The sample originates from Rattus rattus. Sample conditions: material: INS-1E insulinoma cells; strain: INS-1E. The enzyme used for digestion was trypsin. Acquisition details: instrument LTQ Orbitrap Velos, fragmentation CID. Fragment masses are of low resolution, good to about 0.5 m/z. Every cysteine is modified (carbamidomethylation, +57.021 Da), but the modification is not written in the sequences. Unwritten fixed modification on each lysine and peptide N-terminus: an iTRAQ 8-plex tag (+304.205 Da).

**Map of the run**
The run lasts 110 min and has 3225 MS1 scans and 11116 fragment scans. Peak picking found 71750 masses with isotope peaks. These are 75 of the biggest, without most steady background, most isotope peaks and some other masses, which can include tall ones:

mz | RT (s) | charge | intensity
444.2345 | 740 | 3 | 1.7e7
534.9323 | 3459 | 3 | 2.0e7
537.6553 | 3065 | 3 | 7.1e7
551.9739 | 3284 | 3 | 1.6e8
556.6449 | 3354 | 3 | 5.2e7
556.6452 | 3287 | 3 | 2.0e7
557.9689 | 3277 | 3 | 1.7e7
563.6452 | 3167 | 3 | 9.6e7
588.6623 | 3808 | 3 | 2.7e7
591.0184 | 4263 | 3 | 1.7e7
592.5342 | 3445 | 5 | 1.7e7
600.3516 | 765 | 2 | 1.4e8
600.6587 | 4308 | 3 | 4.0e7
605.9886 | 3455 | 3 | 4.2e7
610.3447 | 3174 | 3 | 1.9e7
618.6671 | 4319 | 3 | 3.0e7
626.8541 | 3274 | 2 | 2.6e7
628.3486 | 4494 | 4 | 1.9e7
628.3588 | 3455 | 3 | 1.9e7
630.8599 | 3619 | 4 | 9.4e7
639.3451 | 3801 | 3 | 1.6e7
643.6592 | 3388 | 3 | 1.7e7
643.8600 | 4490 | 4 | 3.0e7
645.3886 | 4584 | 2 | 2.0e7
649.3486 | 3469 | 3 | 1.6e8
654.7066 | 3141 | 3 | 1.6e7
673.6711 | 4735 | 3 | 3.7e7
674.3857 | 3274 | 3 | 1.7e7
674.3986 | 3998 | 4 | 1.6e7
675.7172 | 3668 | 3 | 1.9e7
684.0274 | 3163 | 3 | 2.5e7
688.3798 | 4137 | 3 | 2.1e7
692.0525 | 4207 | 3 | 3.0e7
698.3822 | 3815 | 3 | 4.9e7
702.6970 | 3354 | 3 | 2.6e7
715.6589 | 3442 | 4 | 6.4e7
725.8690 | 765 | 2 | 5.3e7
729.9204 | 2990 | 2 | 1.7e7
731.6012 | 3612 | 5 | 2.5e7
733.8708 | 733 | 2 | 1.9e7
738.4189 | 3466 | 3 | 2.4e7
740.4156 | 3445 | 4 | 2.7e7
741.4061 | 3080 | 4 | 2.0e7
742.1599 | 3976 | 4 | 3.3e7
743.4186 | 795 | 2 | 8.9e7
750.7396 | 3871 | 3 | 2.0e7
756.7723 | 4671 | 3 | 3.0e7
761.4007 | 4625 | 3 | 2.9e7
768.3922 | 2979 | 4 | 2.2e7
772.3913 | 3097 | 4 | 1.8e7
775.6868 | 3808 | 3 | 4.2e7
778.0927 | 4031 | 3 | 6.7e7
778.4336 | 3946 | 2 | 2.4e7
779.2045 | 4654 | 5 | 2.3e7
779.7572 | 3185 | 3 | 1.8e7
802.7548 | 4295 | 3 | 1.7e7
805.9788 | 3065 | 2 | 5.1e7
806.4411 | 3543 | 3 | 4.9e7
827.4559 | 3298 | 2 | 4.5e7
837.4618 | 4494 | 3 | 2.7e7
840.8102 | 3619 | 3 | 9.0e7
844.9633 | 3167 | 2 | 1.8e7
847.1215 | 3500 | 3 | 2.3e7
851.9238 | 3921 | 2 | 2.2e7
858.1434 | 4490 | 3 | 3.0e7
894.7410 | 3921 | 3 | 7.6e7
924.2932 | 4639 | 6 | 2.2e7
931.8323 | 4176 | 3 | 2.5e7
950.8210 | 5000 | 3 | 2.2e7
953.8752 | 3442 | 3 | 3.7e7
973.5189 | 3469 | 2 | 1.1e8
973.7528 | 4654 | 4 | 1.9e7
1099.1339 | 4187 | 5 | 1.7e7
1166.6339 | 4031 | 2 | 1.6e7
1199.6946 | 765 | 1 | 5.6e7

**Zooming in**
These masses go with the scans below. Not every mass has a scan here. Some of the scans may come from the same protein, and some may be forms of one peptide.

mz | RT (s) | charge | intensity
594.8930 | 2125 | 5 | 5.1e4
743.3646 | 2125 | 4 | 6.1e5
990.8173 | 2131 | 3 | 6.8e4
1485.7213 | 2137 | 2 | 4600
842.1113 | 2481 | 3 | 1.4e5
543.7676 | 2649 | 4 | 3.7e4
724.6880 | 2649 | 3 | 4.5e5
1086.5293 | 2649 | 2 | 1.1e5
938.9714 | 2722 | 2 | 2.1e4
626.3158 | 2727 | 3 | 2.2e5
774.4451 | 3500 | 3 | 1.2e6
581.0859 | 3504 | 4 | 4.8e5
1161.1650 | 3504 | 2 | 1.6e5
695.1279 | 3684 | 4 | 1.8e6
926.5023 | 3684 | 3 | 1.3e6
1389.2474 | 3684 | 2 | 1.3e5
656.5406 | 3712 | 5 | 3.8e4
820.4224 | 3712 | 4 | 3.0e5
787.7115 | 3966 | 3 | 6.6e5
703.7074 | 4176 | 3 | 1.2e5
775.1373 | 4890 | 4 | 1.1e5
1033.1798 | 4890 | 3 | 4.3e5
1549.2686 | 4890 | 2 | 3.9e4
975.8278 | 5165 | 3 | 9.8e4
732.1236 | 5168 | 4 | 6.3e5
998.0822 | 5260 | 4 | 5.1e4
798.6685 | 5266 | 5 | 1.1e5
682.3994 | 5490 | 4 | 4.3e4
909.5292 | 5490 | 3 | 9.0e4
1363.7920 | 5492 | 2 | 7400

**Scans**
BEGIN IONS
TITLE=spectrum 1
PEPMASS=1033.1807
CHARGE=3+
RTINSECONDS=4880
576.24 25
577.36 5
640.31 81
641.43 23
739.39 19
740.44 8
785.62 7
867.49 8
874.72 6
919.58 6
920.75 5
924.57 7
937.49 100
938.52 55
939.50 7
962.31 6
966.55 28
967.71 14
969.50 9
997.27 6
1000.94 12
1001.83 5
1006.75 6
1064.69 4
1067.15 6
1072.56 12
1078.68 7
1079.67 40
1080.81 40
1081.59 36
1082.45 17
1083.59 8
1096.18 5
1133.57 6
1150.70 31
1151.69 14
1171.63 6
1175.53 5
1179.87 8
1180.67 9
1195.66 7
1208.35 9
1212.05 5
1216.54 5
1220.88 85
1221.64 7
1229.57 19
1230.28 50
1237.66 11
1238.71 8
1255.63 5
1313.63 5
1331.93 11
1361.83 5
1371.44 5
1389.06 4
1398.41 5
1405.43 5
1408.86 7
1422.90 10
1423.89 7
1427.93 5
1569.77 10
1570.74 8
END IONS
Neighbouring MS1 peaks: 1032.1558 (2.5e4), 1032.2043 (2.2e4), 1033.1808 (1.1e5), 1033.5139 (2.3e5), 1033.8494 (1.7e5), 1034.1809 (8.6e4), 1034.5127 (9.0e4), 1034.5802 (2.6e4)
Peptide call: TTFVNVIASGQFSEDM(ox)IPTVGFNM(ox)R - 90%
Protein: ADP-ribosylation factor-like protein 8B (Arl8b, Q66HA6, Rattus norvegicus)
Fragment matches:
640.31: y5
641.43: y5 13C
739.39: y6
740.44: y6 13C
785.62: b12(2+)
867.49: b5
937.49: y8
938.52: y8 13C
966.55: b6
967.71: b6 13C
1000.94: y18-18(2+)
1079.67: b7
1080.81: b17(2+)
1150.70: b8
1151.69: b8 13C
1220.88: b20-18(2+)
1229.57: b20(2+)
1237.66: b9
1238.71: b9 13C
1331.93: b22(2+)
1422.90: b11
1423.89: b11 13C
1569.77: b12
1570.74: b12 13C

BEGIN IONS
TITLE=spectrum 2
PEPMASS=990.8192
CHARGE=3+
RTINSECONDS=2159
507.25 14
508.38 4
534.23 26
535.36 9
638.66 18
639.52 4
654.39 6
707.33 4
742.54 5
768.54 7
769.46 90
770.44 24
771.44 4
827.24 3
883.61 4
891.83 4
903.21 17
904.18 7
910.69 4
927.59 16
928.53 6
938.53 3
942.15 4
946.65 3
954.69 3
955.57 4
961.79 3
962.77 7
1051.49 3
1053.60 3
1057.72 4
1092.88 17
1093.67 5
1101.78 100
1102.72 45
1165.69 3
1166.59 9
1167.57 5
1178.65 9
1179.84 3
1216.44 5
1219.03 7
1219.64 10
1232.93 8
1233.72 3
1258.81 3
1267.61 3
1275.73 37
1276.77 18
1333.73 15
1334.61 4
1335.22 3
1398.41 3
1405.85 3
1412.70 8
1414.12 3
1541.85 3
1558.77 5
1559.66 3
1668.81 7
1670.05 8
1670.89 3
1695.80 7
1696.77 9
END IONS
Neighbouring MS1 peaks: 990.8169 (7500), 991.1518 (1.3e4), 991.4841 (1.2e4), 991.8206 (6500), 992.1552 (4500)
Peptide call: SDFDPGQDTYQHPPKDSSGQR - 99%
Protein: Aconitate hydratase, mitochondrial (Aco2, Q9ER34, Rattus norvegicus)
Fragment matches:
507.25: b2
508.38: b2 13C
534.23: y5
535.36: y5 13C
638.66: y9(2+)
654.39: b3
769.46: b4
770.44: b4 13C
903.21: y13(2+)
1051.49: b7
1092.88: y17-18(2+) or y17-17(2+)
1101.78: y17(2+)
1166.59: b8
1167.57: b8 13C
1178.65: y8
1179.84: y8 13C
1219.03: b16(2+)
1267.61: b9
1275.73: y9
1276.77: y9 13C
1412.70: y10
1558.77: b11
1559.66: b11 13C
1695.80: b12

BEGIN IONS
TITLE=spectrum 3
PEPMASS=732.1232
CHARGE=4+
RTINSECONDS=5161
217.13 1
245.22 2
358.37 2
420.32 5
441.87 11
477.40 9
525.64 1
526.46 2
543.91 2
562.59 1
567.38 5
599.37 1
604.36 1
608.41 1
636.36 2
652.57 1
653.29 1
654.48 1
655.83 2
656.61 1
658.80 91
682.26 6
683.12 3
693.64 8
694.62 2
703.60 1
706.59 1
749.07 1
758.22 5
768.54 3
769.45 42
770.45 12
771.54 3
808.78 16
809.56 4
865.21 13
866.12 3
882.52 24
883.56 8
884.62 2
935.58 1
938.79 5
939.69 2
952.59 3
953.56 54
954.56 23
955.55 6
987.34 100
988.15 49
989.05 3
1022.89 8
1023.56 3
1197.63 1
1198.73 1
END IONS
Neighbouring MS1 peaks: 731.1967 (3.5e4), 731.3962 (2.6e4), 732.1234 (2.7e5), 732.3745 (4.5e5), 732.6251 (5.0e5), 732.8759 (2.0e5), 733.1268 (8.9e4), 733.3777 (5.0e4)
Peptide call: DFSDLAPFITEGLEVHFVEHYR - 99%
Protein: Lon protease homolog, mitochondrial (Lonp1, Q924S5, Rattus norvegicus)
Fragment matches:
420.32: b1
441.87: b5(2+)
477.40: b6(2+)
567.38: b2
658.80: y16(3+)
682.26: y17(3+)
693.64: y11(2+)
769.45: b4
770.45: b4 13C
808.78: y13(2+)
865.21: y14(2+)
882.52: b5
883.56: b5 13C
938.79: y15(2+)
953.56: b6
954.56: b6 13C
987.34: y16(2+)
1022.89: y17(2+)

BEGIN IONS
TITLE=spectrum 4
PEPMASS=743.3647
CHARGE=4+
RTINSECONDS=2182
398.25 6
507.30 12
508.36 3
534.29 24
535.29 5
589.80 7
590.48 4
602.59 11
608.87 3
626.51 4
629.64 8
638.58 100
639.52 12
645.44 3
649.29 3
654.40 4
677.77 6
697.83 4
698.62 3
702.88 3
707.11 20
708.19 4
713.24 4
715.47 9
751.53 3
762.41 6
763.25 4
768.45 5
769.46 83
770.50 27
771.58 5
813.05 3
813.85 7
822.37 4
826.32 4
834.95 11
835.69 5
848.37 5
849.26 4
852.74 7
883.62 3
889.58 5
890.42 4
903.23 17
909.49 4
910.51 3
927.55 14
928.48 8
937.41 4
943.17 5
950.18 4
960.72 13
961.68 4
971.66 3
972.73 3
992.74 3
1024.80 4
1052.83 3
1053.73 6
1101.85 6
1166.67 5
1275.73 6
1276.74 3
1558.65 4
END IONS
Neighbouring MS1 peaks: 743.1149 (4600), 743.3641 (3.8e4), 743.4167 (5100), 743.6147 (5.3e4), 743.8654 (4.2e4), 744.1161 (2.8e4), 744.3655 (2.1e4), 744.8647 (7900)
Same neutral mass as scan 2, at another charge and at about the same time. Recurring here: that scan's b4, b8, b11, y5, y9, y9(2+), y13(2+) and y17(2+).
Peptide call: SDFDPGQDTYQHPPKDSSGQR - 99%
Protein: Aconitate hydratase, mitochondrial (Aco2, Q9ER34, Rattus norvegicus)
Fragment matches:
507.30: b2
508.36: b2 13C
534.29: y5
535.29: y5 13C
602.59: y13(3+)
626.51: a3
638.58: y9(2+)
649.29: y6
654.40: b3
707.11: y10(2+) or b10-18(2+)
769.46: b4
770.50: b4 13C
852.74: y12(2+)
903.23: y13(2+)
960.72: y14(2+)
1024.80: y15(2+)
1101.85: y17(2+)
1166.67: b8
1275.73: y9
1276.74: y9 13C
1558.65: b11

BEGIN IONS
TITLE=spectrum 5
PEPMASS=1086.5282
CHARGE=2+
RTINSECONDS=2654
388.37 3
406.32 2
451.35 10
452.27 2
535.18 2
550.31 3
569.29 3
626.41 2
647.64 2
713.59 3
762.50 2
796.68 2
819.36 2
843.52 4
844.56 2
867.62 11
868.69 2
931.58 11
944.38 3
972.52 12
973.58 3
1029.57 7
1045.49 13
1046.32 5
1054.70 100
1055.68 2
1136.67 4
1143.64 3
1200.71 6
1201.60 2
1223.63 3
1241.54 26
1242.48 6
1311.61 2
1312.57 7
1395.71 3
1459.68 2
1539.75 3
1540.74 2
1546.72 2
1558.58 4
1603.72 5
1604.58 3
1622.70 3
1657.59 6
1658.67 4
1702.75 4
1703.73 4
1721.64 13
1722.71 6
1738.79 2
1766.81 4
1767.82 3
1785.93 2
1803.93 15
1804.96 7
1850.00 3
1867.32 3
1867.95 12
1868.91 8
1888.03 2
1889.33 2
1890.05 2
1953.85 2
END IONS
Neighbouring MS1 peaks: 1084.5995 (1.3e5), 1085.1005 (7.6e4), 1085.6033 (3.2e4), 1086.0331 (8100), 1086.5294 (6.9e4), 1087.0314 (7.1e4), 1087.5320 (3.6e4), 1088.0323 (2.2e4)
Peptide call: TYGGCEGPDAM(ox)YVK - 99%
Protein: Elongin-C (Eloc, P83941, Rattus norvegicus)
Fragment matches:
406.32: b1
451.35: y1
452.27: y1 13C
550.31: y2
569.29: b2
626.41: b3
713.59: y3
931.58: y5
944.38: a6
972.52: b6
973.58: b6 13C
1143.64: y7
1200.71: y8
1201.60: y8 13C
1223.63: b9-18
1241.54: b9
1242.48: b9 13C
1311.61: y9-18
1459.68: b11
1546.72: y11
1603.72: y12
1622.70: b12
1703.73: b13-18
1721.64: b13
1722.71: b13 13C
1766.81: y13
1767.82: y13 13C

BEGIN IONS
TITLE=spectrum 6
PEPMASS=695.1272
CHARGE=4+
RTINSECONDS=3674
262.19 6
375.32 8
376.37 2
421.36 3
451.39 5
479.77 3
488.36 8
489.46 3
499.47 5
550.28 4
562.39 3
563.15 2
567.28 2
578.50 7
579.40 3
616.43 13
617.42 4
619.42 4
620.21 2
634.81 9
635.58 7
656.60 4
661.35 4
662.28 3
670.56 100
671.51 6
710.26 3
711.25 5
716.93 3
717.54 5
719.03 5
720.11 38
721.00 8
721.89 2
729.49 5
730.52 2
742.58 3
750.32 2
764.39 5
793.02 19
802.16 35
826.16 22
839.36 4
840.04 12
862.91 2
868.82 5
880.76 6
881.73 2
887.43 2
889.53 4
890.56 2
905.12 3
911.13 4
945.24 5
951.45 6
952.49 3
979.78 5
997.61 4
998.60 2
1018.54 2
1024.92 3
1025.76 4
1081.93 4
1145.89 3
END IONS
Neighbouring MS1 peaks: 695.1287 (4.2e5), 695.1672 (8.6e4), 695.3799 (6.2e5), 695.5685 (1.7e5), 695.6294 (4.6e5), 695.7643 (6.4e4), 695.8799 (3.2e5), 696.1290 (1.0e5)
Peptide call: SSEKDLAPPPEECLQLISR - 99%
Protein: Nuclear pore complex protein Nup88 (Nup88, O08658, Rattus norvegicus)
Fragment matches:
262.19: y2
375.32: y3
376.37: y3 13C
451.39: a2
488.36: y4
489.46: y4 13C
616.43: y5
617.42: y5 13C
634.81: b6(2+)
670.56: b7(2+)
720.11: y12(2+)
729.49: y6
730.52: y6 13C
889.53: y7
890.56: y7 13C
945.24: b12(2+)
1018.54: y8

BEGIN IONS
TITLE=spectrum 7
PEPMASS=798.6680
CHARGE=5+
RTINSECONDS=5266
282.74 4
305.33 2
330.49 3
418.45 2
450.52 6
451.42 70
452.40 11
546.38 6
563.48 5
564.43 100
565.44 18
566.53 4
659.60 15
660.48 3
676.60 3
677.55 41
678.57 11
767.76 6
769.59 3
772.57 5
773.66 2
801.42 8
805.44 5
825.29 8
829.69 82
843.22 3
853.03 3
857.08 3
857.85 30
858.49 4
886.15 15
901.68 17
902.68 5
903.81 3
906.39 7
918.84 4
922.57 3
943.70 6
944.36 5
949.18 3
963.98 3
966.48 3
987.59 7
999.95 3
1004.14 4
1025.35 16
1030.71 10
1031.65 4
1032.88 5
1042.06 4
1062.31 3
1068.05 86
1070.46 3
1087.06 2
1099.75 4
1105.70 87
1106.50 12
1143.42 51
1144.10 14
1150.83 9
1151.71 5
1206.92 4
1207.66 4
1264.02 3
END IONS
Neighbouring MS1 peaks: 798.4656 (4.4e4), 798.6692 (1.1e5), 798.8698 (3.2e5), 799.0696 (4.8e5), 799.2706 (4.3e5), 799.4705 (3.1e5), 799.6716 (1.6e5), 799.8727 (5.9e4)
Peptide call: LQLLEPFDKWDGKDLEDLQILIK as its M+3 isotope - 70%; or LQLLEPFDKWDGKDLEDLQ(deam)ILIK as its M+2 isotope - 15%; or LQ(deam)LLEPFDKWDGKDLEDLQILIK as its M+2 isotope - 5%
Deamidation and a 13C precursor both add about 1 Da.
Protein: Aconitate hydratase, mitochondrial (Aco2, Q9ER34, Rattus norvegicus)
Fragment matches under the best match:
282.74: y2(2+)
418.45: b1
451.42: y1
452.40: y1 13C
546.38: b2
564.43: y2
565.44: y2 13C
659.60: b3 or y3-18
677.55: y3
678.57: y3 13C
772.57: b4
901.68: b5
902.68: b5 13C
918.84: y5

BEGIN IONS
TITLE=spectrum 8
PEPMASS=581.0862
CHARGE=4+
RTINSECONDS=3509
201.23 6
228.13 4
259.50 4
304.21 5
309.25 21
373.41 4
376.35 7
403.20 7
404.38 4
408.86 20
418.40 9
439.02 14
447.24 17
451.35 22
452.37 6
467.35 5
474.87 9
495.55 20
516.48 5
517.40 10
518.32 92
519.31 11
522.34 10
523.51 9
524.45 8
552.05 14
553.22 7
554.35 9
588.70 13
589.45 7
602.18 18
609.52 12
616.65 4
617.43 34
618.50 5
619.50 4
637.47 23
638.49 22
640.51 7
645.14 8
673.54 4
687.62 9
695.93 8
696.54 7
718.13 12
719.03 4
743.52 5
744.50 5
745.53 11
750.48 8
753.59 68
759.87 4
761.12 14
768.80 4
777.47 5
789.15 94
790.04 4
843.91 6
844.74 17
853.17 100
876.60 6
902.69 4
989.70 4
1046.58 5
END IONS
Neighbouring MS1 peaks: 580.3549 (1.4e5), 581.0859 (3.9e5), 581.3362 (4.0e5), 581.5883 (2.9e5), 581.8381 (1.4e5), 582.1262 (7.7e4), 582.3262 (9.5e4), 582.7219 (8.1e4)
Peptide call: AAAVQADDVEVLKVER - 99%
Protein: Integrator complex subunit 1 (Ints1, F1M8D7, Rattus norvegicus)
Fragment matches:
304.21: y2
376.35: b1
403.20: y3
418.40: y4(2+)
447.24: b2
474.87: y5(2+)
518.32: b3
519.31: b3 13C
602.18: y13(3+)
617.43: b4
618.50: b4 13C
687.62: b11(2+)
695.93: y9(2+)
745.53: b5
753.59: y10(2+)
789.15: y11(2+)
853.17: y12(2+)
902.69: y13(2+)
1046.58: b8

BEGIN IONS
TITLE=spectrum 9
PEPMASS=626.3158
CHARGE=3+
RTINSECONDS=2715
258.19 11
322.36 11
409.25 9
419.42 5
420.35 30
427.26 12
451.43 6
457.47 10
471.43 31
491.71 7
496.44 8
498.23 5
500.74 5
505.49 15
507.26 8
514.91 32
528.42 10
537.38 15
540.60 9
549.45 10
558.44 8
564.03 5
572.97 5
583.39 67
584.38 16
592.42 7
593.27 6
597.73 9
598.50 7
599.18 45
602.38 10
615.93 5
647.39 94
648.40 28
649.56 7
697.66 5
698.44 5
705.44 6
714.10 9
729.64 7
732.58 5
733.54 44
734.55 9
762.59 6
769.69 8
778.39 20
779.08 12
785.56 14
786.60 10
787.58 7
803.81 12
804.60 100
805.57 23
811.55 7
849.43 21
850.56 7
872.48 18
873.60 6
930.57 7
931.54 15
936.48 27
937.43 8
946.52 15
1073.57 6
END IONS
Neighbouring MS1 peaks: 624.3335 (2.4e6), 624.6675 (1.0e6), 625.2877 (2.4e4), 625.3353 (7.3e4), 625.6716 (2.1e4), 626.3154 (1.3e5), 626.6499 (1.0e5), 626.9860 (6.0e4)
Peptide call: DSLLAHSSDPVEM(ox)R - 99%
Protein: Receptor-type tyrosine-protein phosphatase F (Ptprf, Q64604, Rattus norvegicus)
Fragment matches:
322.36: y2
420.35: b1
451.43: y3
471.43: b6(2+)
507.26: b2
514.91: b7(2+)
528.42: y9-18(2+)
537.38: y9(2+)
549.45: b8-18(2+)
558.44: b8(2+)
572.97: y10(2+)
592.42: a3
602.38: b3-18
615.93: b9(2+)
647.39: y5
648.40: y5 13C
714.10: b11(2+)
729.64: y13(2+)
733.54: b4
734.55: b4 13C
769.69: b12-18(2+)
778.39: b12(2+)
804.60: b5
805.57: b5 13C
849.43: y7
850.56: y7 13C
936.48: y8
937.43: y8 13C
1073.57: y9

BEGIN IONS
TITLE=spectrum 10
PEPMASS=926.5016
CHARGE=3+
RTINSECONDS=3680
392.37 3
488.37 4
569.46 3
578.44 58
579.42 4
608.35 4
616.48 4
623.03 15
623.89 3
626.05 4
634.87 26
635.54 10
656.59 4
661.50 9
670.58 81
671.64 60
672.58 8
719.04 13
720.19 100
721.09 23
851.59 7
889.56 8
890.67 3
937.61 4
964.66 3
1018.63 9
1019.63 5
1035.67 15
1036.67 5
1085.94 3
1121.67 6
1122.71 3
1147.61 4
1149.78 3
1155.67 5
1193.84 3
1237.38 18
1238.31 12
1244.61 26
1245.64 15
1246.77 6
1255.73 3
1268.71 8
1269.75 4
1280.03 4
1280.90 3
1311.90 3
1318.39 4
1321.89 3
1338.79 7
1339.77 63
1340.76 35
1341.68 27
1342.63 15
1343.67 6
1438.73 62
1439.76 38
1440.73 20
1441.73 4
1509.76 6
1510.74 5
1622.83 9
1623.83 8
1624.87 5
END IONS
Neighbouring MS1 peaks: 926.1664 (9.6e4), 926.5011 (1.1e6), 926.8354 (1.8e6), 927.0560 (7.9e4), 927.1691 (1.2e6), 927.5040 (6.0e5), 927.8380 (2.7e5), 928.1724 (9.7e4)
The same neutral mass as scan 6, at another charge and at about the same time. The peaks in common include scan 6's b6(2+), b7(2+), y4, y5, y7, y8 and y12(2+).
Peptide call: SSEKDLAPPPEECLQLISR - 99%
Protein: Nuclear pore complex protein Nup88 (Nup88, O08658, Rattus norvegicus)
Fragment matches:
392.37: b1
488.37: y4
578.44: b5(2+)
608.35: b3
616.48: y5
623.03: y10(2+)
634.87: b6(2+)
661.50: b7-18(2+)
670.58: b7(2+)
719.04: b8(2+)
720.19: y12(2+)
889.56: y7
890.67: y7 13C
1018.63: y8
1019.63: y8 13C
1147.61: y9
1155.67: b5
1244.61: y10
1245.64: y10 13C
1268.71: b6
1269.75: b6 13C
1339.77: b7
1340.76: b7 13C
1438.73: y12
1439.76: y12 13C
1509.76: y13
1510.74: y13 13C
1622.83: y14
1623.83: y14 13C

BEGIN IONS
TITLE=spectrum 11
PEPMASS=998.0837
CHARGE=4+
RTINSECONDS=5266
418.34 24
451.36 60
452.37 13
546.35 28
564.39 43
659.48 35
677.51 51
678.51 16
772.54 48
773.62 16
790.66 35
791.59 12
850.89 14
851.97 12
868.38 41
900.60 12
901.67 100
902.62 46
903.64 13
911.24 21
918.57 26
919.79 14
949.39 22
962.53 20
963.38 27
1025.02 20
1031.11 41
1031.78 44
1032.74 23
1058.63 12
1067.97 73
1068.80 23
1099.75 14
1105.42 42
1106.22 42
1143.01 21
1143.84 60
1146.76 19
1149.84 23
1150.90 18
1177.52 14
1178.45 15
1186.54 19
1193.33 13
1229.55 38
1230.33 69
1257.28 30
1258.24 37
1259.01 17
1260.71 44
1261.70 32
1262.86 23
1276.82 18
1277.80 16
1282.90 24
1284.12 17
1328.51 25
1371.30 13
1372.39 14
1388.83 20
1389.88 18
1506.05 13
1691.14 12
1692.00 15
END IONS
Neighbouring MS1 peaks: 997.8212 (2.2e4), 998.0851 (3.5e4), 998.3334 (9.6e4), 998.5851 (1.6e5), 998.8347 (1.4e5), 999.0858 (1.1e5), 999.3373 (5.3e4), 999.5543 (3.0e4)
Peptide call: LQLLEPFDKWDGKDLEDLQILIK as its M+3 isotope - 75%; or LQLLEPFDKWDGKDLEDLQ(deam)ILIK as its M+2 isotope - 20%
Deamidation and a 13C precursor both add about 1 Da.
Protein: Aconitate hydratase, mitochondrial (Aco2, Q9ER34, Rattus norvegicus)
Fragment matches under the best match:
418.34: b1
451.36: y1
452.37: y1 13C
546.35: b2
564.39: y2
659.48: b3
677.51: y3
678.51: y3 13C
772.54: b4
773.62: b4 13C
790.66: y4
791.59: y4 13C
900.60: y5-18
901.67: b5
902.62: b5 13C
918.57: y5
1031.78: y6
1032.74: y6 13C
1146.76: y7
1260.71: b8
1261.70: b8 13C
1388.83: y9
1389.88: y9 13C

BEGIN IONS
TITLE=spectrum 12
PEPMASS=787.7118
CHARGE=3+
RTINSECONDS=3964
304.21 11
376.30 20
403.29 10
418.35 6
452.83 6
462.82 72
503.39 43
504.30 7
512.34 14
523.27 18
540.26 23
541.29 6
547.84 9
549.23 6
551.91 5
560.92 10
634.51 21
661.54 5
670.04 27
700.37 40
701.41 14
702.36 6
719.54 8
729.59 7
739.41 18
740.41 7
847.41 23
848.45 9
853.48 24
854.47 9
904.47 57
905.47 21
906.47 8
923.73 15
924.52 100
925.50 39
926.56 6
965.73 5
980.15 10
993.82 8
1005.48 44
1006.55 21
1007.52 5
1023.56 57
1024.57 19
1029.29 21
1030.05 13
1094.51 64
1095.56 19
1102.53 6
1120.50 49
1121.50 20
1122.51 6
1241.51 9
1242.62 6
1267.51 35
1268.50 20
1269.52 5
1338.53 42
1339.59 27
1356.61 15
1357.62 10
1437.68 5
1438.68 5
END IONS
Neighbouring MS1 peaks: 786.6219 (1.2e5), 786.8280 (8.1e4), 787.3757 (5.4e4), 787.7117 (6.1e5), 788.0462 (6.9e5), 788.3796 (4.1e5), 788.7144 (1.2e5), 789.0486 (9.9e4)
Peptide call: AFTDNAVAFDTGFCHVER - 99%
Protein: DNA repair endonuclease XPF (Ercc4, D3ZT95, Rattus norvegicus)
Fragment matches:
304.21: y2
376.30: b1
403.29: y3
452.83: y7(2+)
462.82: b6(2+)
503.39: y8(2+)
512.34: b7(2+)
523.27: b2 or y4-17
540.26: y4
541.29: y4 13C
547.84: b8(2+)
551.91: y9-18(2+)
560.92: y9(2+)
634.51: y10(2+)
670.04: y11(2+) or b10-18(2+)
700.37: y5
701.41: y5 13C
719.54: y12(2+)
729.59: b11(2+)
739.41: b4
740.41: b4 13C
847.41: y6
848.45: y6 13C
853.48: b5
854.47: b5 13C
904.47: y7
905.47: y7 13C
924.52: b6
925.50: b6 13C
980.15: b15(2+)
1005.48: y8
1023.56: b7
1024.57: b7 13C
1102.53: y9-18
1120.50: y9
1121.50: y9 13C
1267.51: y10
1268.50: y10 13C
1338.53: y11
1339.59: y11 13C
1356.61: b10
1357.62: b10 13C
1437.68: y12
1438.68: y12 13C

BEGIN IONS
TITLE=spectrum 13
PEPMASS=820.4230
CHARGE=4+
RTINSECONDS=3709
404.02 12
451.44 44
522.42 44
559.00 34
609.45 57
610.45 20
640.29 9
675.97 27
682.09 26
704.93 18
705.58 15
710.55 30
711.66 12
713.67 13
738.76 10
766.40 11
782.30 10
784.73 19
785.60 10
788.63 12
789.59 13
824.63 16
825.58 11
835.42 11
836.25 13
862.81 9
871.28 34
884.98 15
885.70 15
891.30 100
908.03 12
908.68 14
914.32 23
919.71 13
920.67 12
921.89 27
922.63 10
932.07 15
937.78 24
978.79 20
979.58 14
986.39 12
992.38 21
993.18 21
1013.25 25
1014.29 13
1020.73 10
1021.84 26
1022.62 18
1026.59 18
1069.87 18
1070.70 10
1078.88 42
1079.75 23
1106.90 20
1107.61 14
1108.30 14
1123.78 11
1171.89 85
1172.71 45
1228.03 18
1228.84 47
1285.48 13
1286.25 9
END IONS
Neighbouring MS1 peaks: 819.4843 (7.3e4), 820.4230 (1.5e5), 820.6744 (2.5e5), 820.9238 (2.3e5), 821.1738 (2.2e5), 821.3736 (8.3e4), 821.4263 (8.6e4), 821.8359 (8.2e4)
Peptide call: VQRDEAIYECTATNSLGEINTSAK - 99%
Protein: Receptor-type tyrosine-protein phosphatase F (Ptprf, Q64604, Rattus norvegicus)
Fragment matches:
451.44: y1
522.42: y2
559.00: b7(2+)
609.45: y3
610.45: y3 13C
704.93: b9(2+)
710.55: y4
711.66: y4 13C
824.63: y5
871.28: b12(2+)
921.89: b13(2+)
937.78: y6
978.79: b14(2+)
1013.25: b15-18(2+)
1078.88: b16(2+)
1123.78: y8
1171.89: b18(2+)
1285.48: b20(2+)

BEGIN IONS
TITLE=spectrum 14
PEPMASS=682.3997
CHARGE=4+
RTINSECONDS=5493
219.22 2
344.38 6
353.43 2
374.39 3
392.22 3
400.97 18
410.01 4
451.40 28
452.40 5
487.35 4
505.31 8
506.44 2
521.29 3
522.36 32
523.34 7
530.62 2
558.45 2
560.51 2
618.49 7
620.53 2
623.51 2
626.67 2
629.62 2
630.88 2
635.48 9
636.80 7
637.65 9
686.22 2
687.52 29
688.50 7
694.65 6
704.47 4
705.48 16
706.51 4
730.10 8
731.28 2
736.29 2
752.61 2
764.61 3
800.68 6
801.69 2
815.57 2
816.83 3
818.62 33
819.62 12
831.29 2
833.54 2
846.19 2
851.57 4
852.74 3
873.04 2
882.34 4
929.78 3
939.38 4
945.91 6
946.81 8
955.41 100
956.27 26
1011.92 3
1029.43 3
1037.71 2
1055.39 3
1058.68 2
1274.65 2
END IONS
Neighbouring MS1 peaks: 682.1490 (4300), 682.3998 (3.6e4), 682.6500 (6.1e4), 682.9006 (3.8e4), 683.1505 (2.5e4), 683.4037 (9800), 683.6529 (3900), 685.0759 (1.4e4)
Peptide call: SLLSLPNTDYIQLLSEIAK - 99%
Protein: Interferon-inducible double-stranded RNA-dependent protein kinase activator A (Prkra, Q4V8C7, Rattus norvegicus)
Fragment matches:
392.22: b1
400.97: b5-18(2+)
451.40: y1
452.40: y1 13C
487.35: b2-18
522.36: y2
523.34: y2 13C
635.48: y3
687.52: b4-18
688.50: b4-18 13C
705.48: b4
706.51: b4 13C
752.61: b11-18(2+)
764.61: y4
818.62: b5
819.62: b5 13C
851.57: y5
852.74: y5 13C
955.41: y14(2+)
1037.71: b16-18(2+)

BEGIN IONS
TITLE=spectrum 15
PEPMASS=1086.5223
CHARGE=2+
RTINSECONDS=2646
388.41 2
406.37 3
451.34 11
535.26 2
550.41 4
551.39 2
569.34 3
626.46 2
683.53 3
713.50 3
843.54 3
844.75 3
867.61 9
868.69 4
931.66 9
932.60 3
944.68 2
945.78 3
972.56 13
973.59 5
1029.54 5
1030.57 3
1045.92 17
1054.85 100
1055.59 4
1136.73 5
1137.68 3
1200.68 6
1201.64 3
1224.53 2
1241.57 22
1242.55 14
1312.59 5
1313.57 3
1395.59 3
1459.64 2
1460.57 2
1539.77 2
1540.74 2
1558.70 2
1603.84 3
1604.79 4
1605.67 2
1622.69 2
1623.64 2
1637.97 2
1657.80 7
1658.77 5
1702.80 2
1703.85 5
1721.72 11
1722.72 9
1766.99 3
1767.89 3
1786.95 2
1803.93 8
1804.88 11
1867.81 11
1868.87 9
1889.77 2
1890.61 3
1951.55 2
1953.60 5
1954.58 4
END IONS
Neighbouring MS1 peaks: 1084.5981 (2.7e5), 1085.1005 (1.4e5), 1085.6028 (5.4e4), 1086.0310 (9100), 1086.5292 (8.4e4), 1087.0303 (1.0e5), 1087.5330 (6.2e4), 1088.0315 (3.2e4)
The same precursor as scan 5 and at about the same time. Shared peaks include scan 5's b12, b13, y1, y2, y3, y5, y8 and y12.
Peptide call: TYGGCEGPDAM(ox)YVK - 90%
Protein: Elongin-C (Eloc, P83941, Rattus norvegicus)
Fragment matches:
406.37: b1
451.34: y1
550.41: y2
569.34: b2
626.46: b3
683.53: b4
713.50: y3
931.66: y5
932.60: y5 13C
972.56: b6
973.59: b6 13C
1200.68: y8
1201.64: y8 13C
1241.57: b9
1242.55: b9 13C
1312.59: b10
1313.57: b10 13C
1459.64: b11
1460.57: b11 13C
1603.84: y12
1604.79: b12-18
1605.67: b12-18 13C
1622.69: b12
1623.64: b12 13C
1703.85: b13-18
1721.72: b13
1722.72: b13 13C

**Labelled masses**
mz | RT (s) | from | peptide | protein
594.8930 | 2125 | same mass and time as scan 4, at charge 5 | SDFDPGQDTYQHPPKDSSGQR | Aco2
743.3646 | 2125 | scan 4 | SDFDPGQDTYQHPPKDSSGQR | Aco2
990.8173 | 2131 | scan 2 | SDFDPGQDTYQHPPKDSSGQR | Aco2
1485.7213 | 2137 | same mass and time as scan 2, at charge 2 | SDFDPGQDTYQHPPKDSSGQR | Aco2
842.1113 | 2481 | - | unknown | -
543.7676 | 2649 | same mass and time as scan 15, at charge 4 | TYGGCEGPDAM(ox)YVK | Eloc
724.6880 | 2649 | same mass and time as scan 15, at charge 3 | TYGGCEGPDAM(ox)YVK | Eloc
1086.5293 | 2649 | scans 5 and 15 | TYGGCEGPDAM(ox)YVK | Eloc
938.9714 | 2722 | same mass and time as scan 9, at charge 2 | DSLLAHSSDPVEM(ox)R | Ptprf
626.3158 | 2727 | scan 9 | DSLLAHSSDPVEM(ox)R | Ptprf
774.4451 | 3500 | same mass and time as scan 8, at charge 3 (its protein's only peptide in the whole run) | AAAVQADDVEVLKVER | Ints1 (rests on one peptide)
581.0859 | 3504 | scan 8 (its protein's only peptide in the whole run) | AAAVQADDVEVLKVER | Ints1 (rests on one peptide)
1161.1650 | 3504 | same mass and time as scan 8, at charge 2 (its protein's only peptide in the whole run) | AAAVQADDVEVLKVER | Ints1 (rests on one peptide)
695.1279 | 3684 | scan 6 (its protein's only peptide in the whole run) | SSEKDLAPPPEECLQLISR | Nup88 (rests on one peptide)
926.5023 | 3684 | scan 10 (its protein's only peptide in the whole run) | SSEKDLAPPPEECLQLISR | Nup88 (rests on one peptide)
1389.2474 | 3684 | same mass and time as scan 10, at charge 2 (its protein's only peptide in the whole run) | SSEKDLAPPPEECLQLISR | Nup88 (rests on one peptide)
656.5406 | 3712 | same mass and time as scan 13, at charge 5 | VQRDEAIYECTATNSLGEINTSAK | Ptprf
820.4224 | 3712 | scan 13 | VQRDEAIYECTATNSLGEINTSAK | Ptprf
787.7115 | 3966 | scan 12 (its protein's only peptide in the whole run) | AFTDNAVAFDTGFCHVER | Ercc4 (rests on one peptide)
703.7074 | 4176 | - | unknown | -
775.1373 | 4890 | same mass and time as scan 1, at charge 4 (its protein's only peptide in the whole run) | TTFVNVIASGQFSEDM(ox)IPTVGFNM(ox)R | Arl8b (rests on one peptide)
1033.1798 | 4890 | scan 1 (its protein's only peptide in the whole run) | TTFVNVIASGQFSEDM(ox)IPTVGFNM(ox)R | Arl8b (rests on one peptide)
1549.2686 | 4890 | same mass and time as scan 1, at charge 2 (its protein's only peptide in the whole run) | TTFVNVIASGQFSEDM(ox)IPTVGFNM(ox)R | Arl8b (rests on one peptide)
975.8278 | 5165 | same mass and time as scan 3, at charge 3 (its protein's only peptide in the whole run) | DFSDLAPFITEGLEVHFVEHYR | Lonp1 (rests on one peptide)
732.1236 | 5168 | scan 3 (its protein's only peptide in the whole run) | DFSDLAPFITEGLEVHFVEHYR | Lonp1 (rests on one peptide)
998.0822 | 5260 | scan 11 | LQLLEPFDKWDGKDLEDLQILIK as its M+3 isotope (uncertain) | Aco2
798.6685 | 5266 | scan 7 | LQLLEPFDKWDGKDLEDLQILIK as its M+3 isotope (uncertain) | Aco2
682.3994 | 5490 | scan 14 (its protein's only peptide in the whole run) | SLLSLPNTDYIQLLSEIAK | Prkra (rests on one peptide)
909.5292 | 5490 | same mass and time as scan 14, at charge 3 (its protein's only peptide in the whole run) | SLLSLPNTDYIQLLSEIAK | Prkra (rests on one peptide)
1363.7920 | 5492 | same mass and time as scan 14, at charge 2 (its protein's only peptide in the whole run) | SLLSLPNTDYIQLLSEIAK | Prkra (rests on one peptide)

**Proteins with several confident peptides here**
- Scans 2, 4, 7 and 11: 2 peptides of Aconitate hydratase, mitochondrial (Aco2, Q9ER34, Rattus norvegicus). These scans cover residues 535-555 and 565-587 of its 780 residues.
- Scans 9 and 13: 2 peptides of Receptor-type tyrosine-protein phosphatase F (Ptprf, Q64604, Rattus norvegicus). These scans cover residues 98-121 and 1295-1308 of its 1898 residues.